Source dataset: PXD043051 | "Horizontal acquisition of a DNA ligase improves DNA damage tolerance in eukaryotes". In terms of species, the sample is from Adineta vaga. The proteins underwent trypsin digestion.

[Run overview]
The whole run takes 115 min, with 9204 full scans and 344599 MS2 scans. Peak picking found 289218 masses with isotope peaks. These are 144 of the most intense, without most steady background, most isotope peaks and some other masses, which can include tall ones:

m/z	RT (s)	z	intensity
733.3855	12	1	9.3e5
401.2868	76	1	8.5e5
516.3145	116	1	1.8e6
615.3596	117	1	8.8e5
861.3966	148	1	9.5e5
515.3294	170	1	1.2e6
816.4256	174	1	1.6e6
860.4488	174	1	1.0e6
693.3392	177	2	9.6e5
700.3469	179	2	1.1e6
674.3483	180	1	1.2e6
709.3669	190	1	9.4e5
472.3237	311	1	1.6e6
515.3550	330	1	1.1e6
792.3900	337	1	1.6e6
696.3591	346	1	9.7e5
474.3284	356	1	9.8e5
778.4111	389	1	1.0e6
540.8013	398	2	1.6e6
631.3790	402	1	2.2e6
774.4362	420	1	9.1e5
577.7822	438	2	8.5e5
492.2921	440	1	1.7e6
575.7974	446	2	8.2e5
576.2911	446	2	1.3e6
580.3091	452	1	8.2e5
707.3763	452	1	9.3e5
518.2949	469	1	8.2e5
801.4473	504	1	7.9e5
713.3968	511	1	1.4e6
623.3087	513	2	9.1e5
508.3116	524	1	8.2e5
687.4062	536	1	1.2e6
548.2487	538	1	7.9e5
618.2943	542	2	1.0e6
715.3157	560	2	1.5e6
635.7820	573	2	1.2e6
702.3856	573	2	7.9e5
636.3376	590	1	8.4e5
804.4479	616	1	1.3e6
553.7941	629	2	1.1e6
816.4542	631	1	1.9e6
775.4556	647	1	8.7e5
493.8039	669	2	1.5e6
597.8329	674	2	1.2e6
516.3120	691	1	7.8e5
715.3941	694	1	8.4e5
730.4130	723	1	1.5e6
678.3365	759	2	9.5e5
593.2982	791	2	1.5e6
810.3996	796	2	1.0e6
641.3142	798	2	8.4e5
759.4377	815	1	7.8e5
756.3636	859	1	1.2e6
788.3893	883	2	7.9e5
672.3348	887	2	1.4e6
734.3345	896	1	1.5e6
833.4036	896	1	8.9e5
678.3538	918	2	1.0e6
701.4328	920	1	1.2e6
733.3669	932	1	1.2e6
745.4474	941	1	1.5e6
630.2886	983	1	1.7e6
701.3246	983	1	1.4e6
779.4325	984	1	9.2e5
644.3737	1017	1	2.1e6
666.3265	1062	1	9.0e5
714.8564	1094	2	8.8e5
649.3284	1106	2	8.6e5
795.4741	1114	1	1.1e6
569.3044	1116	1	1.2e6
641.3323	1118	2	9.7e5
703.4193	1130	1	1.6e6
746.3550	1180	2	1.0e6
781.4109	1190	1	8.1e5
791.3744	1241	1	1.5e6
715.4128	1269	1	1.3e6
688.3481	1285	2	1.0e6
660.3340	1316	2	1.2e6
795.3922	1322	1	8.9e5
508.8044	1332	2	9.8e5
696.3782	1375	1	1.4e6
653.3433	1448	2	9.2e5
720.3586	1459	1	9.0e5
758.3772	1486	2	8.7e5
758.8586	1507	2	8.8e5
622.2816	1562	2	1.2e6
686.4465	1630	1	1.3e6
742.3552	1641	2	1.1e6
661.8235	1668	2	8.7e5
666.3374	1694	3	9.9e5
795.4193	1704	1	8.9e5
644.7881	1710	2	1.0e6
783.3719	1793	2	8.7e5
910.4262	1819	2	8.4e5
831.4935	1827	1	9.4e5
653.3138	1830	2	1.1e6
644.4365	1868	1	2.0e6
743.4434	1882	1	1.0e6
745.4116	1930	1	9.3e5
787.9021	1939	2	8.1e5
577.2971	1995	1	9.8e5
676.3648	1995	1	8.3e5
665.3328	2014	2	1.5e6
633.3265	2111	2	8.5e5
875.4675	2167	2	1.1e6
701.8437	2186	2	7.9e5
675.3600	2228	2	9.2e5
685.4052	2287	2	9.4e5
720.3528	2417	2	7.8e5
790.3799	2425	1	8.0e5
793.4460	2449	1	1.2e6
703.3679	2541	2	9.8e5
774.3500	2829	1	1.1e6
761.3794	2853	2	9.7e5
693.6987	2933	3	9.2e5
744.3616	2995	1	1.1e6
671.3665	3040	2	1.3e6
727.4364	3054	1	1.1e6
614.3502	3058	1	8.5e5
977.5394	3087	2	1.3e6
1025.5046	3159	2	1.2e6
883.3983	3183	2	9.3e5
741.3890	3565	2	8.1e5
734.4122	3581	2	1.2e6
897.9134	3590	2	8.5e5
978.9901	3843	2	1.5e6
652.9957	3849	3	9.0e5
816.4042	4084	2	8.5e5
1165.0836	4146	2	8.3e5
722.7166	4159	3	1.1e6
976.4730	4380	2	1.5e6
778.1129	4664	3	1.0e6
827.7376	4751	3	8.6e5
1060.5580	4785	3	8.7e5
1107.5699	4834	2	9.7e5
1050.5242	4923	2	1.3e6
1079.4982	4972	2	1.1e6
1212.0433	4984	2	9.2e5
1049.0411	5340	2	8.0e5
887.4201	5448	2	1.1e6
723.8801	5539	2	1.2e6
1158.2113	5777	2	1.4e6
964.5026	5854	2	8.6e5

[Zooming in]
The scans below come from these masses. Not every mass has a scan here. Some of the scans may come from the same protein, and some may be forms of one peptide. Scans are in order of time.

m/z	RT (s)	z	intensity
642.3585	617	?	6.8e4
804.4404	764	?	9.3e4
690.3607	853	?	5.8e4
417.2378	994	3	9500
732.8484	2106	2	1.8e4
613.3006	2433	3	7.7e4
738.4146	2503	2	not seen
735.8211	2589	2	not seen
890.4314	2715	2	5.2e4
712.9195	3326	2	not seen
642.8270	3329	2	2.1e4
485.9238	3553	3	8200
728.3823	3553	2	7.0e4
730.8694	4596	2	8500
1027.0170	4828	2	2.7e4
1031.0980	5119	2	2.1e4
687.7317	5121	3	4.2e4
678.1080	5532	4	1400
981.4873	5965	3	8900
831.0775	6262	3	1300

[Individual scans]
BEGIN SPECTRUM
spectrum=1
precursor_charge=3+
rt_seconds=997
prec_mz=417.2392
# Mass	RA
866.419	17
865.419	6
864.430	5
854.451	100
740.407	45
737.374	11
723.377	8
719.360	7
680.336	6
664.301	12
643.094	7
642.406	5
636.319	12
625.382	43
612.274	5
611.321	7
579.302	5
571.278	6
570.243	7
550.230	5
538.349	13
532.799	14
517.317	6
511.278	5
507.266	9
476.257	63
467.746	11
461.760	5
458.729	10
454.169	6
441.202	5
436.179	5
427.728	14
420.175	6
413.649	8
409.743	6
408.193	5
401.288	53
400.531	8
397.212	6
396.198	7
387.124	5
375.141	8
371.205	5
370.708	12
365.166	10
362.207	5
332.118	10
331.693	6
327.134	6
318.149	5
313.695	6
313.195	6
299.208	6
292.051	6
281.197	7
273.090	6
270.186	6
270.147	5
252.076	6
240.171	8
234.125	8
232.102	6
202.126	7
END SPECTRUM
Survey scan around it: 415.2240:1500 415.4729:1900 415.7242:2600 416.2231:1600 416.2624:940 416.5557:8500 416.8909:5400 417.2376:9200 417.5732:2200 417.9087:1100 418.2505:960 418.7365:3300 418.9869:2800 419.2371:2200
Assigned peaks:
ion	m/z
y3+ +LLR	401.29
y4+ +H	538.35
y5+ +S	625.38
y5++	313.20
y6+ +D	740.41
y6++	370.71
y7+ +N	854.45
y7++	427.73
y8++ +P	476.26
y9++ +L	532.80
b3+ +GKL	299.21
y6-NH3+	723.38
y8-NH3++	467.75
b3-H2O+	281.20
internal-PND	327.13
internal-NDSH	454.17
Candidate peptides:
- GKLPNDSHLLR 0.99
From: Uncharacterized protein (BJG266_LOCUS18921, A0A814N1K7, Adineta steineri)

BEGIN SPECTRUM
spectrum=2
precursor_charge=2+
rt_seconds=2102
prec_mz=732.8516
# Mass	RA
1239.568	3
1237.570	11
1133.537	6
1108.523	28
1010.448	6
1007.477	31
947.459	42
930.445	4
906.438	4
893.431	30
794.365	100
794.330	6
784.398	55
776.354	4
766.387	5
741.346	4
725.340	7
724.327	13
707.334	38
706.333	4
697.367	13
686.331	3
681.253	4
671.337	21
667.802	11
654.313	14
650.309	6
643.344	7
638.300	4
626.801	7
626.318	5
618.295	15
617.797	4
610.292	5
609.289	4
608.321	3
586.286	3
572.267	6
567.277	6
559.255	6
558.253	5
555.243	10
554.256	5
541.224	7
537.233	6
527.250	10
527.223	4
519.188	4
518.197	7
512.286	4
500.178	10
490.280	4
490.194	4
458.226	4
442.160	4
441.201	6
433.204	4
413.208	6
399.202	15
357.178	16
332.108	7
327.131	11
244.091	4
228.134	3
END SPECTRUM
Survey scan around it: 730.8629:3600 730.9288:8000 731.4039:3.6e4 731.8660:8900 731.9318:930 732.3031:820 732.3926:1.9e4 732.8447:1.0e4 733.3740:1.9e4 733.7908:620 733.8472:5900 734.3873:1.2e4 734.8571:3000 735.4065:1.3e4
Assigned peaks:
ion	m/z
y4+	490.28
y5+ +C[+57.0215]	650.31
y6+ +G	707.33
y7+ +S	794.37
y8+ +V	893.43
y9+ +N	1007.48
y10+ +T	1108.52
y11+ +E	1237.57
b2+ +LN	228.13
b3+ +E	357.18
b4+ +T	458.23
b5+ +N	572.27
b6+ +V	671.34
y7-H2O+	776.35
y12-NH3++	667.80
b4-NH3+	441.20
b5-H2O+	554.26
b5-NH3+	555.24
b6-NH3+	654.31
b7-NH3+	741.35
a6+	643.34
internal-NE	244.09
Candidate peptides:
- LNETNVSGC[+57.0215]MIAR 0.99
From: tRNA-dihydrouridine(47) synthase [NAD(P)(+)] (JYZ213_LOCUS26191, A0A814VHQ8, Adineta steineri)

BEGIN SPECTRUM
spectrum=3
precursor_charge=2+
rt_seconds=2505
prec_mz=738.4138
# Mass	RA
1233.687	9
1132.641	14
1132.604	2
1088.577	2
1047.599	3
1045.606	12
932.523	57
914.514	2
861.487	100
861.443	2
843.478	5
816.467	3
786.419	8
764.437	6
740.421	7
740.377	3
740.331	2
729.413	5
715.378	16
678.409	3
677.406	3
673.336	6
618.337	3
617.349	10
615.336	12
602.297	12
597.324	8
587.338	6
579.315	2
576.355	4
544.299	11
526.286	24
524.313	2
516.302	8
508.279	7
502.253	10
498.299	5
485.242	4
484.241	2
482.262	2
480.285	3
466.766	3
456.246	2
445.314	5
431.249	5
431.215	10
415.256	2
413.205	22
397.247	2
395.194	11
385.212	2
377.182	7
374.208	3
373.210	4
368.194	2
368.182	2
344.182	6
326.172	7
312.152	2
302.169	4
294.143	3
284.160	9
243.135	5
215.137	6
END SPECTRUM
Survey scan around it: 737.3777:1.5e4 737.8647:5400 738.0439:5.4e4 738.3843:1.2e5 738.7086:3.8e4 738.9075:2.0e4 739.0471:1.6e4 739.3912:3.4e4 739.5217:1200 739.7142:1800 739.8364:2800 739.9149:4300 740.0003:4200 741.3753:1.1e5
Assigned peaks:
ion	m/z
y7+	764.44
y8+ +P	861.49
y8++	431.25
y9+ +A	932.52
y9++	466.77
y10+ +I	1045.61
y11+ +S	1132.64
b2+ +TI	215.14
b3+ +E	344.18
b4+ +S	431.22
b5+ +I	544.30
b6+ +A	615.34
y7-NH3++	374.21
b3-H2O+	326.17
b4-H2O+	413.21
b5-H2O+	526.29
b6-H2O+	597.32
a5+	516.30
a6+	587.34
precursor-H2O++	729.41
Candidate peptides:
- TIESIAPVHIGNPK 0.75

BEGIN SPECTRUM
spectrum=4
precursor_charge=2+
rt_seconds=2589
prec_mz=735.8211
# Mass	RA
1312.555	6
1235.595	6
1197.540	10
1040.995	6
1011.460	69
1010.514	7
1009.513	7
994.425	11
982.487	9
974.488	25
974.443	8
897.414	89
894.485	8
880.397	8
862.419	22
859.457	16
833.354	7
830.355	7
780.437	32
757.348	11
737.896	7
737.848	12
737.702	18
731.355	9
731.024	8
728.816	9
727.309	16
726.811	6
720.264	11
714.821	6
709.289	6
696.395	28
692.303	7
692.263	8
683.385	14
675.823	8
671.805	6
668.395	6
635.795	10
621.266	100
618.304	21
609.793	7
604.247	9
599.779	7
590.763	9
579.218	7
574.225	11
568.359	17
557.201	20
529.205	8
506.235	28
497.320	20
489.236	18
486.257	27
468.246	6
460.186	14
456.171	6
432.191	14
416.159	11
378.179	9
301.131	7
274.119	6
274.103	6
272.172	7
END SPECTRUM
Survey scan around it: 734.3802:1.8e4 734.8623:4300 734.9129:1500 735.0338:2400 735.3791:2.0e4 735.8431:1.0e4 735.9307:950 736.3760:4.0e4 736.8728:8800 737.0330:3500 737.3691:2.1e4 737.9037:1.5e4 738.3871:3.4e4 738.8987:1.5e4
Assigned peaks: nothing assigned
Candidate peptides: unidentified

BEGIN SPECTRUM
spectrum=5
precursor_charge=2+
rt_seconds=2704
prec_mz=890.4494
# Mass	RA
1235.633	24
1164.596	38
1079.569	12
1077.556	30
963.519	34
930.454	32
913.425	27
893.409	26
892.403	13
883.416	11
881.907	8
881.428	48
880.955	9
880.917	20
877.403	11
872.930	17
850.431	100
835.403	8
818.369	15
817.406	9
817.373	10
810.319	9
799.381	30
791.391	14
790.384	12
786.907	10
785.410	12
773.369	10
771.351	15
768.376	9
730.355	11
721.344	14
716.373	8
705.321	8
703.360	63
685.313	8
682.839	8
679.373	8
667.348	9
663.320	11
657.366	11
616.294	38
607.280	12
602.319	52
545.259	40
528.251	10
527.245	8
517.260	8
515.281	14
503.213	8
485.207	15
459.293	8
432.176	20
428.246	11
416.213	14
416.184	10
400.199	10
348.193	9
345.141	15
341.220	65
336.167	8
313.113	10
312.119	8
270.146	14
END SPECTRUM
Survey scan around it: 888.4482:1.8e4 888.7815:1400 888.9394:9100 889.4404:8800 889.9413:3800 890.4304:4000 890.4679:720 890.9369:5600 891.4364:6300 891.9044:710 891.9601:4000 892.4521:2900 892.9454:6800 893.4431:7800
Assigned peaks: nothing assigned
Candidate peptides: unassigned

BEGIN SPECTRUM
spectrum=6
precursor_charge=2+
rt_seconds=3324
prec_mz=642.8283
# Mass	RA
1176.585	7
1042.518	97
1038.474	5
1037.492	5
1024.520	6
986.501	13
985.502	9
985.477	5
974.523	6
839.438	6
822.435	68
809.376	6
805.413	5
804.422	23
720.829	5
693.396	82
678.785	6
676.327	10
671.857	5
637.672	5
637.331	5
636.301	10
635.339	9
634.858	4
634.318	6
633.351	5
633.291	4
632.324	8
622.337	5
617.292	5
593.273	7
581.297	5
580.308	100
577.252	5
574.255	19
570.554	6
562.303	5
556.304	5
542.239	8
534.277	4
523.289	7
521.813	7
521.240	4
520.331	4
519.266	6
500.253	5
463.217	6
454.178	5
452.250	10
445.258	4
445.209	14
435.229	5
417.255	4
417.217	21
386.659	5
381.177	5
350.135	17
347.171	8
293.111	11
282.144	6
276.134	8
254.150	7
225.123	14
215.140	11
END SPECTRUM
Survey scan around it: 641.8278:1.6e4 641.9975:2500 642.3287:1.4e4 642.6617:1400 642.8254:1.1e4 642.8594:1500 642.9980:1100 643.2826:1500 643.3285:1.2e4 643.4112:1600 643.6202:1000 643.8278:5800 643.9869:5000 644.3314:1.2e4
Assigned peaks:
ion	m/z
y4+	452.25
y5+ +A	523.29
y6+ +G	580.31
y7+ +I	693.40
y8+ +E	822.44
y9+ +Y	985.50
y10+ +G	1042.52
b4+	463.22
y4-NH3+	435.23
y6-H2O+	562.30
y8-H2O+	804.42
y8-NH3+	805.41
y10-H2O+	1024.52
b2-H2O+	225.12
b3-H2O+	282.14
b4-H2O+	445.21
b5-H2O+	574.26
a2+	215.14
precursor-NH3++	634.32
internal-GAF	276.13
internal-YE	293.11
internal-GAFA	347.17
internal-GYE	350.14
Candidate peptides:
- EIGYEIGAFASK 0.99
From: LEM domain-containing protein (EDS130_LOCUS28899, A0A815BCB0, Adineta ricciae)

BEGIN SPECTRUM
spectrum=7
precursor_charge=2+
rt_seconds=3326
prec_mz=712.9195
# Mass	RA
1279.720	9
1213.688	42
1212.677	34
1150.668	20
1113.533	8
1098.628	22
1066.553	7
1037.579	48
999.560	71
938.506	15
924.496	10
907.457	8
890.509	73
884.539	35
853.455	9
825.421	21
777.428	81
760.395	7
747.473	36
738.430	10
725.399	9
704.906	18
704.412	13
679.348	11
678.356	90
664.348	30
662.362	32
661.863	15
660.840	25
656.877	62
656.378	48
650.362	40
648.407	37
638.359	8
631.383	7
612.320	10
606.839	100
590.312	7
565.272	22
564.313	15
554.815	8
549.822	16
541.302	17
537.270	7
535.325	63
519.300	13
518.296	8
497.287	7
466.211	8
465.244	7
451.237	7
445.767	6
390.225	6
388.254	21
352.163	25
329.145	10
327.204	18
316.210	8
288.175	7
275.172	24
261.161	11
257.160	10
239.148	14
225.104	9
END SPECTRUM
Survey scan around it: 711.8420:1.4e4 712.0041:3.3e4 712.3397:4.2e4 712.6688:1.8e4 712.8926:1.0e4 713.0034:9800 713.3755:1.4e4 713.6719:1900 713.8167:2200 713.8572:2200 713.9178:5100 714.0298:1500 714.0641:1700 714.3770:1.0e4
Assigned peaks:
ion	m/z
y2+ +QK	275.17
y3+ +L	388.25
y4+ +F	535.33
y5+ +I	648.41
y6+ +V	747.47
y7+ +H	884.54
y8+ +D	999.56
y9+ +V	1098.63
y9++	549.82
y10+ +N	1212.68
y10++	606.84
y11++ +V	656.38
b3+ +IVN	327.20
b5+ +VD	541.30
b6+ +H	678.36
b7+ +V	777.43
b8+ +I	890.51
b8++	445.77
b9+ +F	1037.58
b9++	519.30
b10+ +L	1150.67
y2-H2O+	257.16
y4-NH3+	518.30
y5-NH3+	631.38
b7-NH3+	760.40
a6+	650.36
precursor-NH3++	704.41
internal-IF	261.16
internal-NVD	329.15
internal-VDH	352.16
internal-DHVI	465.24
internal-HVIF	497.29
y11++ 13C	656.88
y10+ 13C	1213.69
Candidate peptides:
- IVNVDHVIFLQK 0.99
From: Uncharacterized protein (BJG266_LOCUS18921, A0A814N1K7, Adineta steineri)

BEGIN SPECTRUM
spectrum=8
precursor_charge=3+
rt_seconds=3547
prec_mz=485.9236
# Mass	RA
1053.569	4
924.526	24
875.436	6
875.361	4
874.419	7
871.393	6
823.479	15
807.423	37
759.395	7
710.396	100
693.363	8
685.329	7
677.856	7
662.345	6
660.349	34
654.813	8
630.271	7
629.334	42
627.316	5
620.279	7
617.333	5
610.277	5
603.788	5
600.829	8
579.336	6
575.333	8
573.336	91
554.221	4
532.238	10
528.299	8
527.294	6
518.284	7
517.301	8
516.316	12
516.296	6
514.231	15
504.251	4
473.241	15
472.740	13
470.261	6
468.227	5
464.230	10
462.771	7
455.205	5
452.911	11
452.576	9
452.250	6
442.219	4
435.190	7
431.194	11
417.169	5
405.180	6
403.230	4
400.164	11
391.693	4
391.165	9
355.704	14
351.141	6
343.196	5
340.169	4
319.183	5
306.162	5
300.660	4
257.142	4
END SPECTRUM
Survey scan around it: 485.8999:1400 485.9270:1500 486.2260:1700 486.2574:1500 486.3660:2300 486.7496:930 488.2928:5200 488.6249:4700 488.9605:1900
Assigned peaks:
ion	m/z
y3+ +LDR	403.23
y4+ +L	516.32
y5+ +G	573.34
y6+ +H	710.40
y6++	355.70
y7+ +I	823.48
y8+ +T	924.53
y8++	462.77
y9+ +E	1053.57
y9++	527.29
y10++ +F	600.83
y11++ +G	629.33
y12++ +P	677.86
b5+	532.24
b8++ +TIH	442.22
y6-NH3+	693.36
y9-H2O++	518.28
b5-H2O+	514.23
internal-PGFE	431.19
internal-GFET	435.19
Candidate peptides:
- TPGFETIHGLLDR 0.99
From: Phenylalanine--tRNA ligase beta subunit (JYZ213_LOCUS12280, A0A814BUM4, Adineta steineri)

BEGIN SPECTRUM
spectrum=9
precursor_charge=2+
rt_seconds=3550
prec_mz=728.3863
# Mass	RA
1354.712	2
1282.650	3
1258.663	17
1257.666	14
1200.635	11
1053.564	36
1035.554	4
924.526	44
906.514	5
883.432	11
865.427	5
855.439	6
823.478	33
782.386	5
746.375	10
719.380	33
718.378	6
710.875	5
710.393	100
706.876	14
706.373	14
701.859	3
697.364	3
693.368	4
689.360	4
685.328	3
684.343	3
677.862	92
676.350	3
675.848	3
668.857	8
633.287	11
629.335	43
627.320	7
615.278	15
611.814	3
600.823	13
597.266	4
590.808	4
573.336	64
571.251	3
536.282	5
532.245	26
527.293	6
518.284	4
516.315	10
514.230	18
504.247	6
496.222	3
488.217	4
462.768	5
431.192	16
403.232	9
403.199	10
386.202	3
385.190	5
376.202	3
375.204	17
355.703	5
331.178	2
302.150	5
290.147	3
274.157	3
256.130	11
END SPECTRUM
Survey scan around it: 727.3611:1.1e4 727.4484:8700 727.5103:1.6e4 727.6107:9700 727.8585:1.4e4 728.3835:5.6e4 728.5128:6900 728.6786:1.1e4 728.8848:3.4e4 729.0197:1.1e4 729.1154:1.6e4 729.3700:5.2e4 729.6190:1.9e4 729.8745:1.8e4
The same neutral mass as scan 8, at another charge and at about the same time. The peaks in common include scan 8's y7+, y8+, y8++, y9+, y9++, y10++, y11++ and y12++.
Assigned peaks:
ion	m/z
y2+ +DR	290.15
y3+ +L	403.23
y4+ +L	516.32
y5+ +G	573.34
y6+ +H	710.39
y6++	355.70
y7+ +I	823.48
y8+ +T	924.53
y8++	462.77
y9+ +E	1053.56
y9++	527.29
y10+ +F	1200.64
y10++	600.82
y11+ +G	1257.67
y11++	629.34
y12+ +P	1354.71
y12++	677.86
b3+ +TPG	256.13
b4+ +F	403.20
b5+ +E	532.25
b6+ +T	633.29
b7+ +I	746.38
b8+ +H	883.43
y3-NH3+	386.20
y6-NH3+	693.37
y8-H2O+	906.51
y9-H2O+	1035.55
y9-H2O++	518.28
y12-H2O++	668.86
b4-H2O+	385.19
b5-H2O+	514.23
b6-H2O+	615.28
b8-H2O+	865.43
a4+	375.20
a5+	504.25
a7+	718.38
a8+	855.44
precursor-H2O++	719.38
internal-PGF	302.15
internal-PGFE	431.19
y11+ 13C	1258.66
Candidate peptides:
- TPGFETIHGLLDR 0.99
From: Phenylalanine--tRNA ligase beta subunit (JYZ213_LOCUS12280, A0A814BUM4, Adineta steineri)

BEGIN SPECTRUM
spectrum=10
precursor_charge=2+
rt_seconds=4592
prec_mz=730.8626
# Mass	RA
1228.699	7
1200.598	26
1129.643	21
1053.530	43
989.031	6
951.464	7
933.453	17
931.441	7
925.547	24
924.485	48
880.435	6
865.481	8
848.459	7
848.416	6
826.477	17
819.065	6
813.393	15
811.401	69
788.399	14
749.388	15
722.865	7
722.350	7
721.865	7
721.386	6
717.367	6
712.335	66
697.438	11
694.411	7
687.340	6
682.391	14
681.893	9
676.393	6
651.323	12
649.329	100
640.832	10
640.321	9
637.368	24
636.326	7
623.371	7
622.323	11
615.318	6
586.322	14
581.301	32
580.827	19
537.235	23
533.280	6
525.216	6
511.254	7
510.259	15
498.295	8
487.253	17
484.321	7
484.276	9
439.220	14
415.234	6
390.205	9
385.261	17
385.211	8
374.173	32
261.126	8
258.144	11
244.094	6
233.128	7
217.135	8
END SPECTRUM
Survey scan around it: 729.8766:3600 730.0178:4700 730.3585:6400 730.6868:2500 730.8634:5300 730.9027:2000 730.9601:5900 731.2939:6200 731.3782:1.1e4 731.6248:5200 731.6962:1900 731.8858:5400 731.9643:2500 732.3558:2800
Assigned peaks:
ion	m/z
y3+ +YEK	439.22
y4+ +A	510.26
y5+ +A	581.30
y6+ +M	712.34
y7+ +V	811.40
y8+ +L	924.49
y9+ +E	1053.53
y10+ +F	1200.60
y11++ +P	649.33
b2+ +YP	261.13
b4+ +FE	537.24
b6+ +LV	749.39
b7+ +M	880.44
b8+ +A	951.46
y2-H2O+	258.14
y11-H2O++	640.32
b8-H2O+	933.45
a2+	233.13
precursor-H2O++	721.87
precursor-NH3++	722.35
internal-PFE	374.17
internal-FEL	390.21
internal-PFEL	487.25
internal-PFELV	586.32
internal-PFELVM	717.37
Candidate peptides:
- YPFELVMAAYEK 0.99
From: Uncharacterized protein (BJG266_LOCUS18921, A0A814N1K7, Adineta steineri)

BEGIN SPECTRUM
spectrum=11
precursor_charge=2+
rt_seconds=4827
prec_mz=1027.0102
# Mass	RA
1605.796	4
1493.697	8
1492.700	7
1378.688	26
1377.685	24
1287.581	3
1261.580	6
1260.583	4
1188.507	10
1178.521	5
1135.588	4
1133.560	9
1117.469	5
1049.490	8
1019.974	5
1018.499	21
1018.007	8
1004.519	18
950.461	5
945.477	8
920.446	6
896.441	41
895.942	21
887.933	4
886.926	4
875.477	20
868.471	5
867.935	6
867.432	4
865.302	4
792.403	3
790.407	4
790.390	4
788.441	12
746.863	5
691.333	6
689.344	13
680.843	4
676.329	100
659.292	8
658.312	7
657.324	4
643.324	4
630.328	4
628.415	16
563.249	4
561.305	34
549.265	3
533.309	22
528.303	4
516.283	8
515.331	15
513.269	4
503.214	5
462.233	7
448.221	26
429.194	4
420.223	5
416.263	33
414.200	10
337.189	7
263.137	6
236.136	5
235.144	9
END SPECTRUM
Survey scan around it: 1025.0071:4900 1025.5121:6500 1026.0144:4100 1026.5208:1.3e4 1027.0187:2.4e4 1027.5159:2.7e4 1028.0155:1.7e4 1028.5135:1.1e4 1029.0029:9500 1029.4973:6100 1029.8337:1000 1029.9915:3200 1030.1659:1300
Assigned peaks:
ion	m/z
y3+ +QLR	416.26
y4+ +V	515.33
y5+ +L	628.42
y6+ +C[+57.0215]	788.44
y7+ +S	875.48
y8+ +E	1004.52
y9+ +E	1133.56
y11+ +PF	1377.69
y11++	689.34
y12+ +D	1492.70
y12++	746.86
y13+ +L	1605.80
y14++ +Q	867.43
y15++ +G	895.94
y16++ +V	945.48
b2+ +YV	263.14
b4+ +GQ	448.22
b5+ +L	561.31
b6+ +D	676.33
b8+ +PF	920.45
b9+ +E	1049.49
y15-H2O++	886.93
b6-H2O+	658.31
a2+	235.14
a4+	420.22
a5+	533.31
precursor-H2O++	1018.01
precursor-NH3++	1018.50
internal-GQLD	414.20
internal-PFEE	503.21
y14++ 13C	867.94
y15++ 13C	896.44
y11+ 13C	1378.69
y12+ 13C	1493.70
Candidate peptides:
- YVGQLDPFEESC[+57.0215]LVQLR 0.99
From: Uncharacterized protein (BJG266_LOCUS18921, A0A814N1K7, Adineta steineri)

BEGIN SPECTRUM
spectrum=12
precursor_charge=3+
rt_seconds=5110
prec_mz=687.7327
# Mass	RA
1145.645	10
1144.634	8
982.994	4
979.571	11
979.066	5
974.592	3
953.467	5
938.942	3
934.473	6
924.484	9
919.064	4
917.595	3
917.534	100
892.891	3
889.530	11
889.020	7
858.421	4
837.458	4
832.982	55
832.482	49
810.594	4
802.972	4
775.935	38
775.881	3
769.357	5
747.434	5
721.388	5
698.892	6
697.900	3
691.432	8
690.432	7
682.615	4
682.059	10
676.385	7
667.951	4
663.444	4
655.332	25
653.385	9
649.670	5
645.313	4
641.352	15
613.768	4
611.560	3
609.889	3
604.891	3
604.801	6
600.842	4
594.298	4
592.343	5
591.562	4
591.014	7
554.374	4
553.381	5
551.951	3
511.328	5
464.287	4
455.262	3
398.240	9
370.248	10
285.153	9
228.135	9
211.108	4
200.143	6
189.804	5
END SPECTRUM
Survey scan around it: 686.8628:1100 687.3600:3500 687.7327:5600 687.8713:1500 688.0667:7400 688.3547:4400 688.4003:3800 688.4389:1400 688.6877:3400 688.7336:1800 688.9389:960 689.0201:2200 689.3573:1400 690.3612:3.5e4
Assigned peaks:
ion	m/z
y4+	464.29
y5+ +Q	592.34
y6+ +E	721.39
y10+	1144.63
y11++ +H	641.35
y12++ +L	697.90
y13++ +V	747.43
y14++ +G	775.94
y15++ +I	832.48
y16++ +I	889.02
y17++ +G	917.53
b2+ +NI	228.14
b3+ +G	285.15
b4+ +I	398.24
b5+ +I	511.33
b2-NH3+	211.11
a2+	200.14
a4+	370.25
precursor-NH3+++	682.06
y15++ 13C	832.98
y10+ 13C	1145.65
Candidate peptides:
- NIGIIGVLHPNVIEQFGLK 0.99
From: Phenylalanine--tRNA ligase beta subunit (JYZ213_LOCUS12280, A0A814BUM4, Adineta steineri)

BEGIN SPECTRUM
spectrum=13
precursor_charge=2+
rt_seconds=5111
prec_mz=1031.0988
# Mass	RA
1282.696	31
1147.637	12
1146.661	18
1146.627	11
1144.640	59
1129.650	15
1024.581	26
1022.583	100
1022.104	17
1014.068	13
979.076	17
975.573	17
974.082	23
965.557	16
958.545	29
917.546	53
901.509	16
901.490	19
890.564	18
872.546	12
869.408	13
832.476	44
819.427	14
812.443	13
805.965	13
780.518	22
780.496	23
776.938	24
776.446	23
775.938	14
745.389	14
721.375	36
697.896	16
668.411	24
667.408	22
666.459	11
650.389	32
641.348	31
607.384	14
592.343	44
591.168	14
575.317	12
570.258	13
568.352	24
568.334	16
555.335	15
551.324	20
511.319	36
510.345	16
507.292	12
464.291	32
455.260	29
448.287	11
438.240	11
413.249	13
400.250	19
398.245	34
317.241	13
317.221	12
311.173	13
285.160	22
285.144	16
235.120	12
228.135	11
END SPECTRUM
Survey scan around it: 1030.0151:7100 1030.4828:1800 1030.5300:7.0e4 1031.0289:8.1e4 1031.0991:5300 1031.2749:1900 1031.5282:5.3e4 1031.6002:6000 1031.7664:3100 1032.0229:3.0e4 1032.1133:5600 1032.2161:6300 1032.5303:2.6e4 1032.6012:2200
The same neutral mass as scan 12, in a different charge state and at about the same time. The peaks in common include scan 12's y4+, y5+, y6+, y10+, y11++, y12++, y14++ and y15++.
Assigned peaks:
ion	m/z
y3+ +GLK	317.22
y4+ +F	464.29
y5+ +Q	592.34
y6+ +E	721.38
y10+	1144.64
y11++ +H	641.35
y12++ +L	697.90
y14++ +GV	775.94
y15++ +I	832.48
y18++ +IGI	974.08
b2+ +NI	228.14
b3+ +G	285.16
b4+ +I	398.25
b5+ +I	511.32
b6+ +G	568.35
b7+ +V	667.41
b8+ +L	780.50
b9+ +H	917.55
b17++	901.51
y5-NH3+	575.32
y18-NH3++	965.56
b6-NH3+	551.32
b7-NH3+	650.39
precursor-H2O++	1022.10
precursor-NH3++	1022.58
internal-HP	235.12
internal-PNV	311.17
y14++ 13C	776.45
Candidate peptides:
- NIGIIGVLHPNVIEQFGLK 0.99
From: Phenylalanine--tRNA ligase beta subunit (JYZ213_LOCUS12280, A0A814BUM4, Adineta steineri)

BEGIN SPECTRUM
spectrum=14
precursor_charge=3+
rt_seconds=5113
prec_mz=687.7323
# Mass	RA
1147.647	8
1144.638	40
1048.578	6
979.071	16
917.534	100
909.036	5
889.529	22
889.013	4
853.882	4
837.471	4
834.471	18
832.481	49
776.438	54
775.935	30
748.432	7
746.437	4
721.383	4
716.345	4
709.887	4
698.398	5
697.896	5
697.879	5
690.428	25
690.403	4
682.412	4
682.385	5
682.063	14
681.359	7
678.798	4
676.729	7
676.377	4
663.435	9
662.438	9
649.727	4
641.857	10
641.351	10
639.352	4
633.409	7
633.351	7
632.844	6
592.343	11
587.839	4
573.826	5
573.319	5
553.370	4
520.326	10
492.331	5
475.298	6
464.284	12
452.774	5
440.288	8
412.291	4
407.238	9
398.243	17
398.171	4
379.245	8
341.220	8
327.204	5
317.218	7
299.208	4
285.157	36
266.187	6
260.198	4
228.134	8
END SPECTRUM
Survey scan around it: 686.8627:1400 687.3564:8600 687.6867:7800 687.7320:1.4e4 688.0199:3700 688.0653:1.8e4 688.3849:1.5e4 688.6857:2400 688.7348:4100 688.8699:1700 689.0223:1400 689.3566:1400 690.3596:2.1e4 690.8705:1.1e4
Same precursor as scan 12 and at about the same time. Shared peaks include that scan's y6+, y10+, y11++, y12++, y14++, y15++, y16++ and y17++.
Assigned peaks:
ion	m/z
y2+ +LK	260.20
y3+ +G	317.22
y4+ +F	464.28
y5+ +Q	592.34
y6+ +E	721.38
y7+ +I	834.47
y10+ +PNV	1144.64
y11++ +H	641.35
y12++ +L	697.90
y14++ +GV	775.94
y15++ +I	832.48
y16++ +I	889.01
y17++ +G	917.53
b2+ +NI	228.13
b3+ +G	285.16
b4+ +I	398.24
y3-H2O+	299.21
y11-NH3++	632.84
y17-NH3++	909.04
precursor-NH3+++	682.06
internal-NVI	327.20
internal-GIIG	341.22
internal-GVLH	407.24
internal-PNVIEQ	681.36
y11-NH3++ 13C	633.35
y11++ 13C	641.86
y12++ 13C	698.40
y14++ 13C	776.44
Candidate peptides:
- NIGIIGVLHPNVIEQFGLK 0.99
From: Phenylalanine--tRNA ligase beta subunit (JYZ213_LOCUS12280, A0A814BUM4, Adineta steineri)

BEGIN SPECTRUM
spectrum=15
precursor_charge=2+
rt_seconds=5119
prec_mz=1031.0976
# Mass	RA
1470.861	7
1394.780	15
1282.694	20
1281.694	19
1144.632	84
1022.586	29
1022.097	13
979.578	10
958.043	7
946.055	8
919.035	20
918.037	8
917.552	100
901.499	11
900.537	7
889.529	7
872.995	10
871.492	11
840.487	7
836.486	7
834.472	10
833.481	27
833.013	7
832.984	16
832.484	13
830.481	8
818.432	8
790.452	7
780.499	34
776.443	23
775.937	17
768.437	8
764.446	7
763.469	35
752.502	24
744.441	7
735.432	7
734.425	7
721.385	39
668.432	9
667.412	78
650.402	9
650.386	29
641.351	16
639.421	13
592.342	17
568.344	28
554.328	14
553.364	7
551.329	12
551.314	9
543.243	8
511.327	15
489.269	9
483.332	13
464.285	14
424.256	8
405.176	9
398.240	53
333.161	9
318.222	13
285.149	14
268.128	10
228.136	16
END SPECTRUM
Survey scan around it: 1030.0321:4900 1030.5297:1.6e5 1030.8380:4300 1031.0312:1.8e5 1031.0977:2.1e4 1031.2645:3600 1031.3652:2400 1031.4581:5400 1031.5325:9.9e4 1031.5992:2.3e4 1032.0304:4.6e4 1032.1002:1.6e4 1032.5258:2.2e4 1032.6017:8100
The same precursor as scan 13 and at about the same time. Shared peaks include scan 13's b17++, y4+, y5+, y6+, y10+, y11++, y14++ and y15++.
Assigned peaks:
ion	m/z
y4+	464.29
y5+ +Q	592.34
y6+ +E	721.39
y7+ +I	834.47
y10+ +PNV	1144.63
y11+ +H	1281.69
y11++	641.35
y12+ +L	1394.78
y14++ +GV	775.94
y15++ +I	832.48
b2+ +NI	228.14
b4+ +GI	398.24
b5+ +I	511.33
b6+ +G	568.34
b7+ +V	667.41
b8+ +L	780.50
b9+ +H	917.55
b14++	735.43
b16++ +QF	873.00
b17++ +G	901.50
b18++ +L	958.04
b3-NH3+	268.13
b6-NH3+	551.31
b7-NH3+	650.39
b8-NH3+	763.47
b9-NH3+	900.54
b15-H2O++	790.45
a5+	483.33
a7+	639.42
a8+	752.50
precursor-H2O++	1022.10
precursor-NH3++	1022.59
internal-EQF	405.18
internal-PNVI	424.26
y14++ 13C	776.44
y15++ 13C	832.98
y15++ 13C2	833.48
y11+ 13C	1282.69
Candidate peptides:
- NIGIIGVLHPNVIEQFGLK 0.99
From: Phenylalanine--tRNA ligase beta subunit (JYZ213_LOCUS12280, A0A814BUM4, Adineta steineri)

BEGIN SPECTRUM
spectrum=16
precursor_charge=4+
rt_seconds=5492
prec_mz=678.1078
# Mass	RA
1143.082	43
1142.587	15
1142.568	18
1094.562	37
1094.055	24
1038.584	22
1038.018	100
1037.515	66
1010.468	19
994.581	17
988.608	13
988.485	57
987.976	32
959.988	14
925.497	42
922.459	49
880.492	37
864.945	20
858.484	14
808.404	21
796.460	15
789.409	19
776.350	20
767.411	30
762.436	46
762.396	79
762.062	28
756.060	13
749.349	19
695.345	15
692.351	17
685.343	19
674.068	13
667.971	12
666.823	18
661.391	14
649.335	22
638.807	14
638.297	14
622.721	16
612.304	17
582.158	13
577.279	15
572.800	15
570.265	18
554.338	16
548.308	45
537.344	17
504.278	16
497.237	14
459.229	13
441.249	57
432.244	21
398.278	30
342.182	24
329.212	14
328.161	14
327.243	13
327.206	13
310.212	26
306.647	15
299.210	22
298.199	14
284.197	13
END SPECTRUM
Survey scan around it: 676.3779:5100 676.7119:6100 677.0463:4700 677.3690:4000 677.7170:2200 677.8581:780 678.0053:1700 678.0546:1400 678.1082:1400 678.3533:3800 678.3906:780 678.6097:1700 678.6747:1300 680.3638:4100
Assigned peaks: nothing assigned
Candidate peptides: unidentified

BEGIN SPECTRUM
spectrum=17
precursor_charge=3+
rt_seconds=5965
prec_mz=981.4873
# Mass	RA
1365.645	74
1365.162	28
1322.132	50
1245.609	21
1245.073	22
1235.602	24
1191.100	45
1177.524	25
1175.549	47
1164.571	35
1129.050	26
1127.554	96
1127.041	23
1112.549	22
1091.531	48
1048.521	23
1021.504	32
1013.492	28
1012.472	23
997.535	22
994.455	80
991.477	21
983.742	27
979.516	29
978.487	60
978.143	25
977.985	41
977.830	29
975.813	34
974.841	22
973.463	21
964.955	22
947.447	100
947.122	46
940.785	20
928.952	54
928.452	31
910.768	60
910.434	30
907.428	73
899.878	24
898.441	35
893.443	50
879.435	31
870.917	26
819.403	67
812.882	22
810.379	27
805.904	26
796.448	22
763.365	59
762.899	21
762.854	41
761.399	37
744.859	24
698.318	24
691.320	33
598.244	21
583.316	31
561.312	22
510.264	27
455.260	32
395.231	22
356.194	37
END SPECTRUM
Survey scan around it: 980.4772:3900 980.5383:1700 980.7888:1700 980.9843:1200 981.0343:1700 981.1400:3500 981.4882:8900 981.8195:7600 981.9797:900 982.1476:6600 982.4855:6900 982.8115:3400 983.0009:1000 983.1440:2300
Assigned peaks: nothing assigned
Candidate peptides: unassigned

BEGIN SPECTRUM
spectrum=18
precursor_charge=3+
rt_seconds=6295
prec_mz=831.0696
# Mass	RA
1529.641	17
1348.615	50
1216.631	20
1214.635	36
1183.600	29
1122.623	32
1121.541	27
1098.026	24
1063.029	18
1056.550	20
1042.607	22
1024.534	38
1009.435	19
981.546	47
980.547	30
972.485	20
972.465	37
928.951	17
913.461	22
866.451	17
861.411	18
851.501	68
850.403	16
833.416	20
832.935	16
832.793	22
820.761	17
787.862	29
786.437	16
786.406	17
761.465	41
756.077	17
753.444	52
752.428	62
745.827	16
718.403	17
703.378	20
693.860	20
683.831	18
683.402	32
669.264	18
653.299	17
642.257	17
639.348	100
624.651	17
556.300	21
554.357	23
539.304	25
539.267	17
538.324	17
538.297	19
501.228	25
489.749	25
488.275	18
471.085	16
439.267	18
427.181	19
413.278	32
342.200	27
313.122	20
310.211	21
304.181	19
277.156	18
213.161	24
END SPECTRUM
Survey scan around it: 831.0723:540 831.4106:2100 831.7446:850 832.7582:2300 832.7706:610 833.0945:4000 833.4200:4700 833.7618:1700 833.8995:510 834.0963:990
Assigned peaks: nothing assigned
Candidate peptides: not identified

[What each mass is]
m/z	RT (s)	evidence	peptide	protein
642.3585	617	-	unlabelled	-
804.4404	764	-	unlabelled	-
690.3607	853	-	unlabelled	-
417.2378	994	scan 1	GKLPNDSHLLR	Uncharacterized protein (A0A814N1K7)
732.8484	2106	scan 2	LNETNVSGC[+57.0215]MIAR	tRNA-dihydrouridine(47) synthase [NAD(P)(+)] (A0A814VHQ8)
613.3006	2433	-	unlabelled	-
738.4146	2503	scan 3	TIESIAPVHIGNPK (uncertain)	-
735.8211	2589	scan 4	unlabelled	-
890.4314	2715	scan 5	unlabelled	-
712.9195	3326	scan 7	IVNVDHVIFLQK	Uncharacterized protein (A0A814N1K7)
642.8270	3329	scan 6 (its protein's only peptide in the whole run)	EIGYEIGAFASK	LEM domain-containing protein (A0A815BCB0) (rests on one peptide)
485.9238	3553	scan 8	TPGFETIHGLLDR	Phenylalanine--tRNA ligase beta subunit (A0A814BUM4)
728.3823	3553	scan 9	TPGFETIHGLLDR	Phenylalanine--tRNA ligase beta subunit (A0A814BUM4)
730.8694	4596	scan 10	YPFELVMAAYEK	Uncharacterized protein (A0A814N1K7)
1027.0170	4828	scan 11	YVGQLDPFEESC[+57.0215]LVQLR	Uncharacterized protein (A0A814N1K7)
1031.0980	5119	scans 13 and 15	NIGIIGVLHPNVIEQFGLK	Phenylalanine--tRNA ligase beta subunit (A0A814BUM4)
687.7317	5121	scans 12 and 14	NIGIIGVLHPNVIEQFGLK	Phenylalanine--tRNA ligase beta subunit (A0A814BUM4)
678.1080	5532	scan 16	unlabelled	-
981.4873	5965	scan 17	unlabelled	-
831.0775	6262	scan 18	unlabelled	-

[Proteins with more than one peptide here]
- Scans 1, 7, 10 and 11: 4 peptides of Uncharacterized protein (BJG266_LOCUS18921, A0A814N1K7, Adineta steineri). These scans cover residues 14-25, 72-83, 274-290 and 299-309 of its 724 residues.
- Scans 8, 9, 12, 13, 14 and 15: 2 peptides of Phenylalanine--tRNA ligase beta subunit (JYZ213_LOCUS12280, A0A814BUM4, Adineta steineri). These scans cover residues 490-502 and 562-580 of its 594 residues.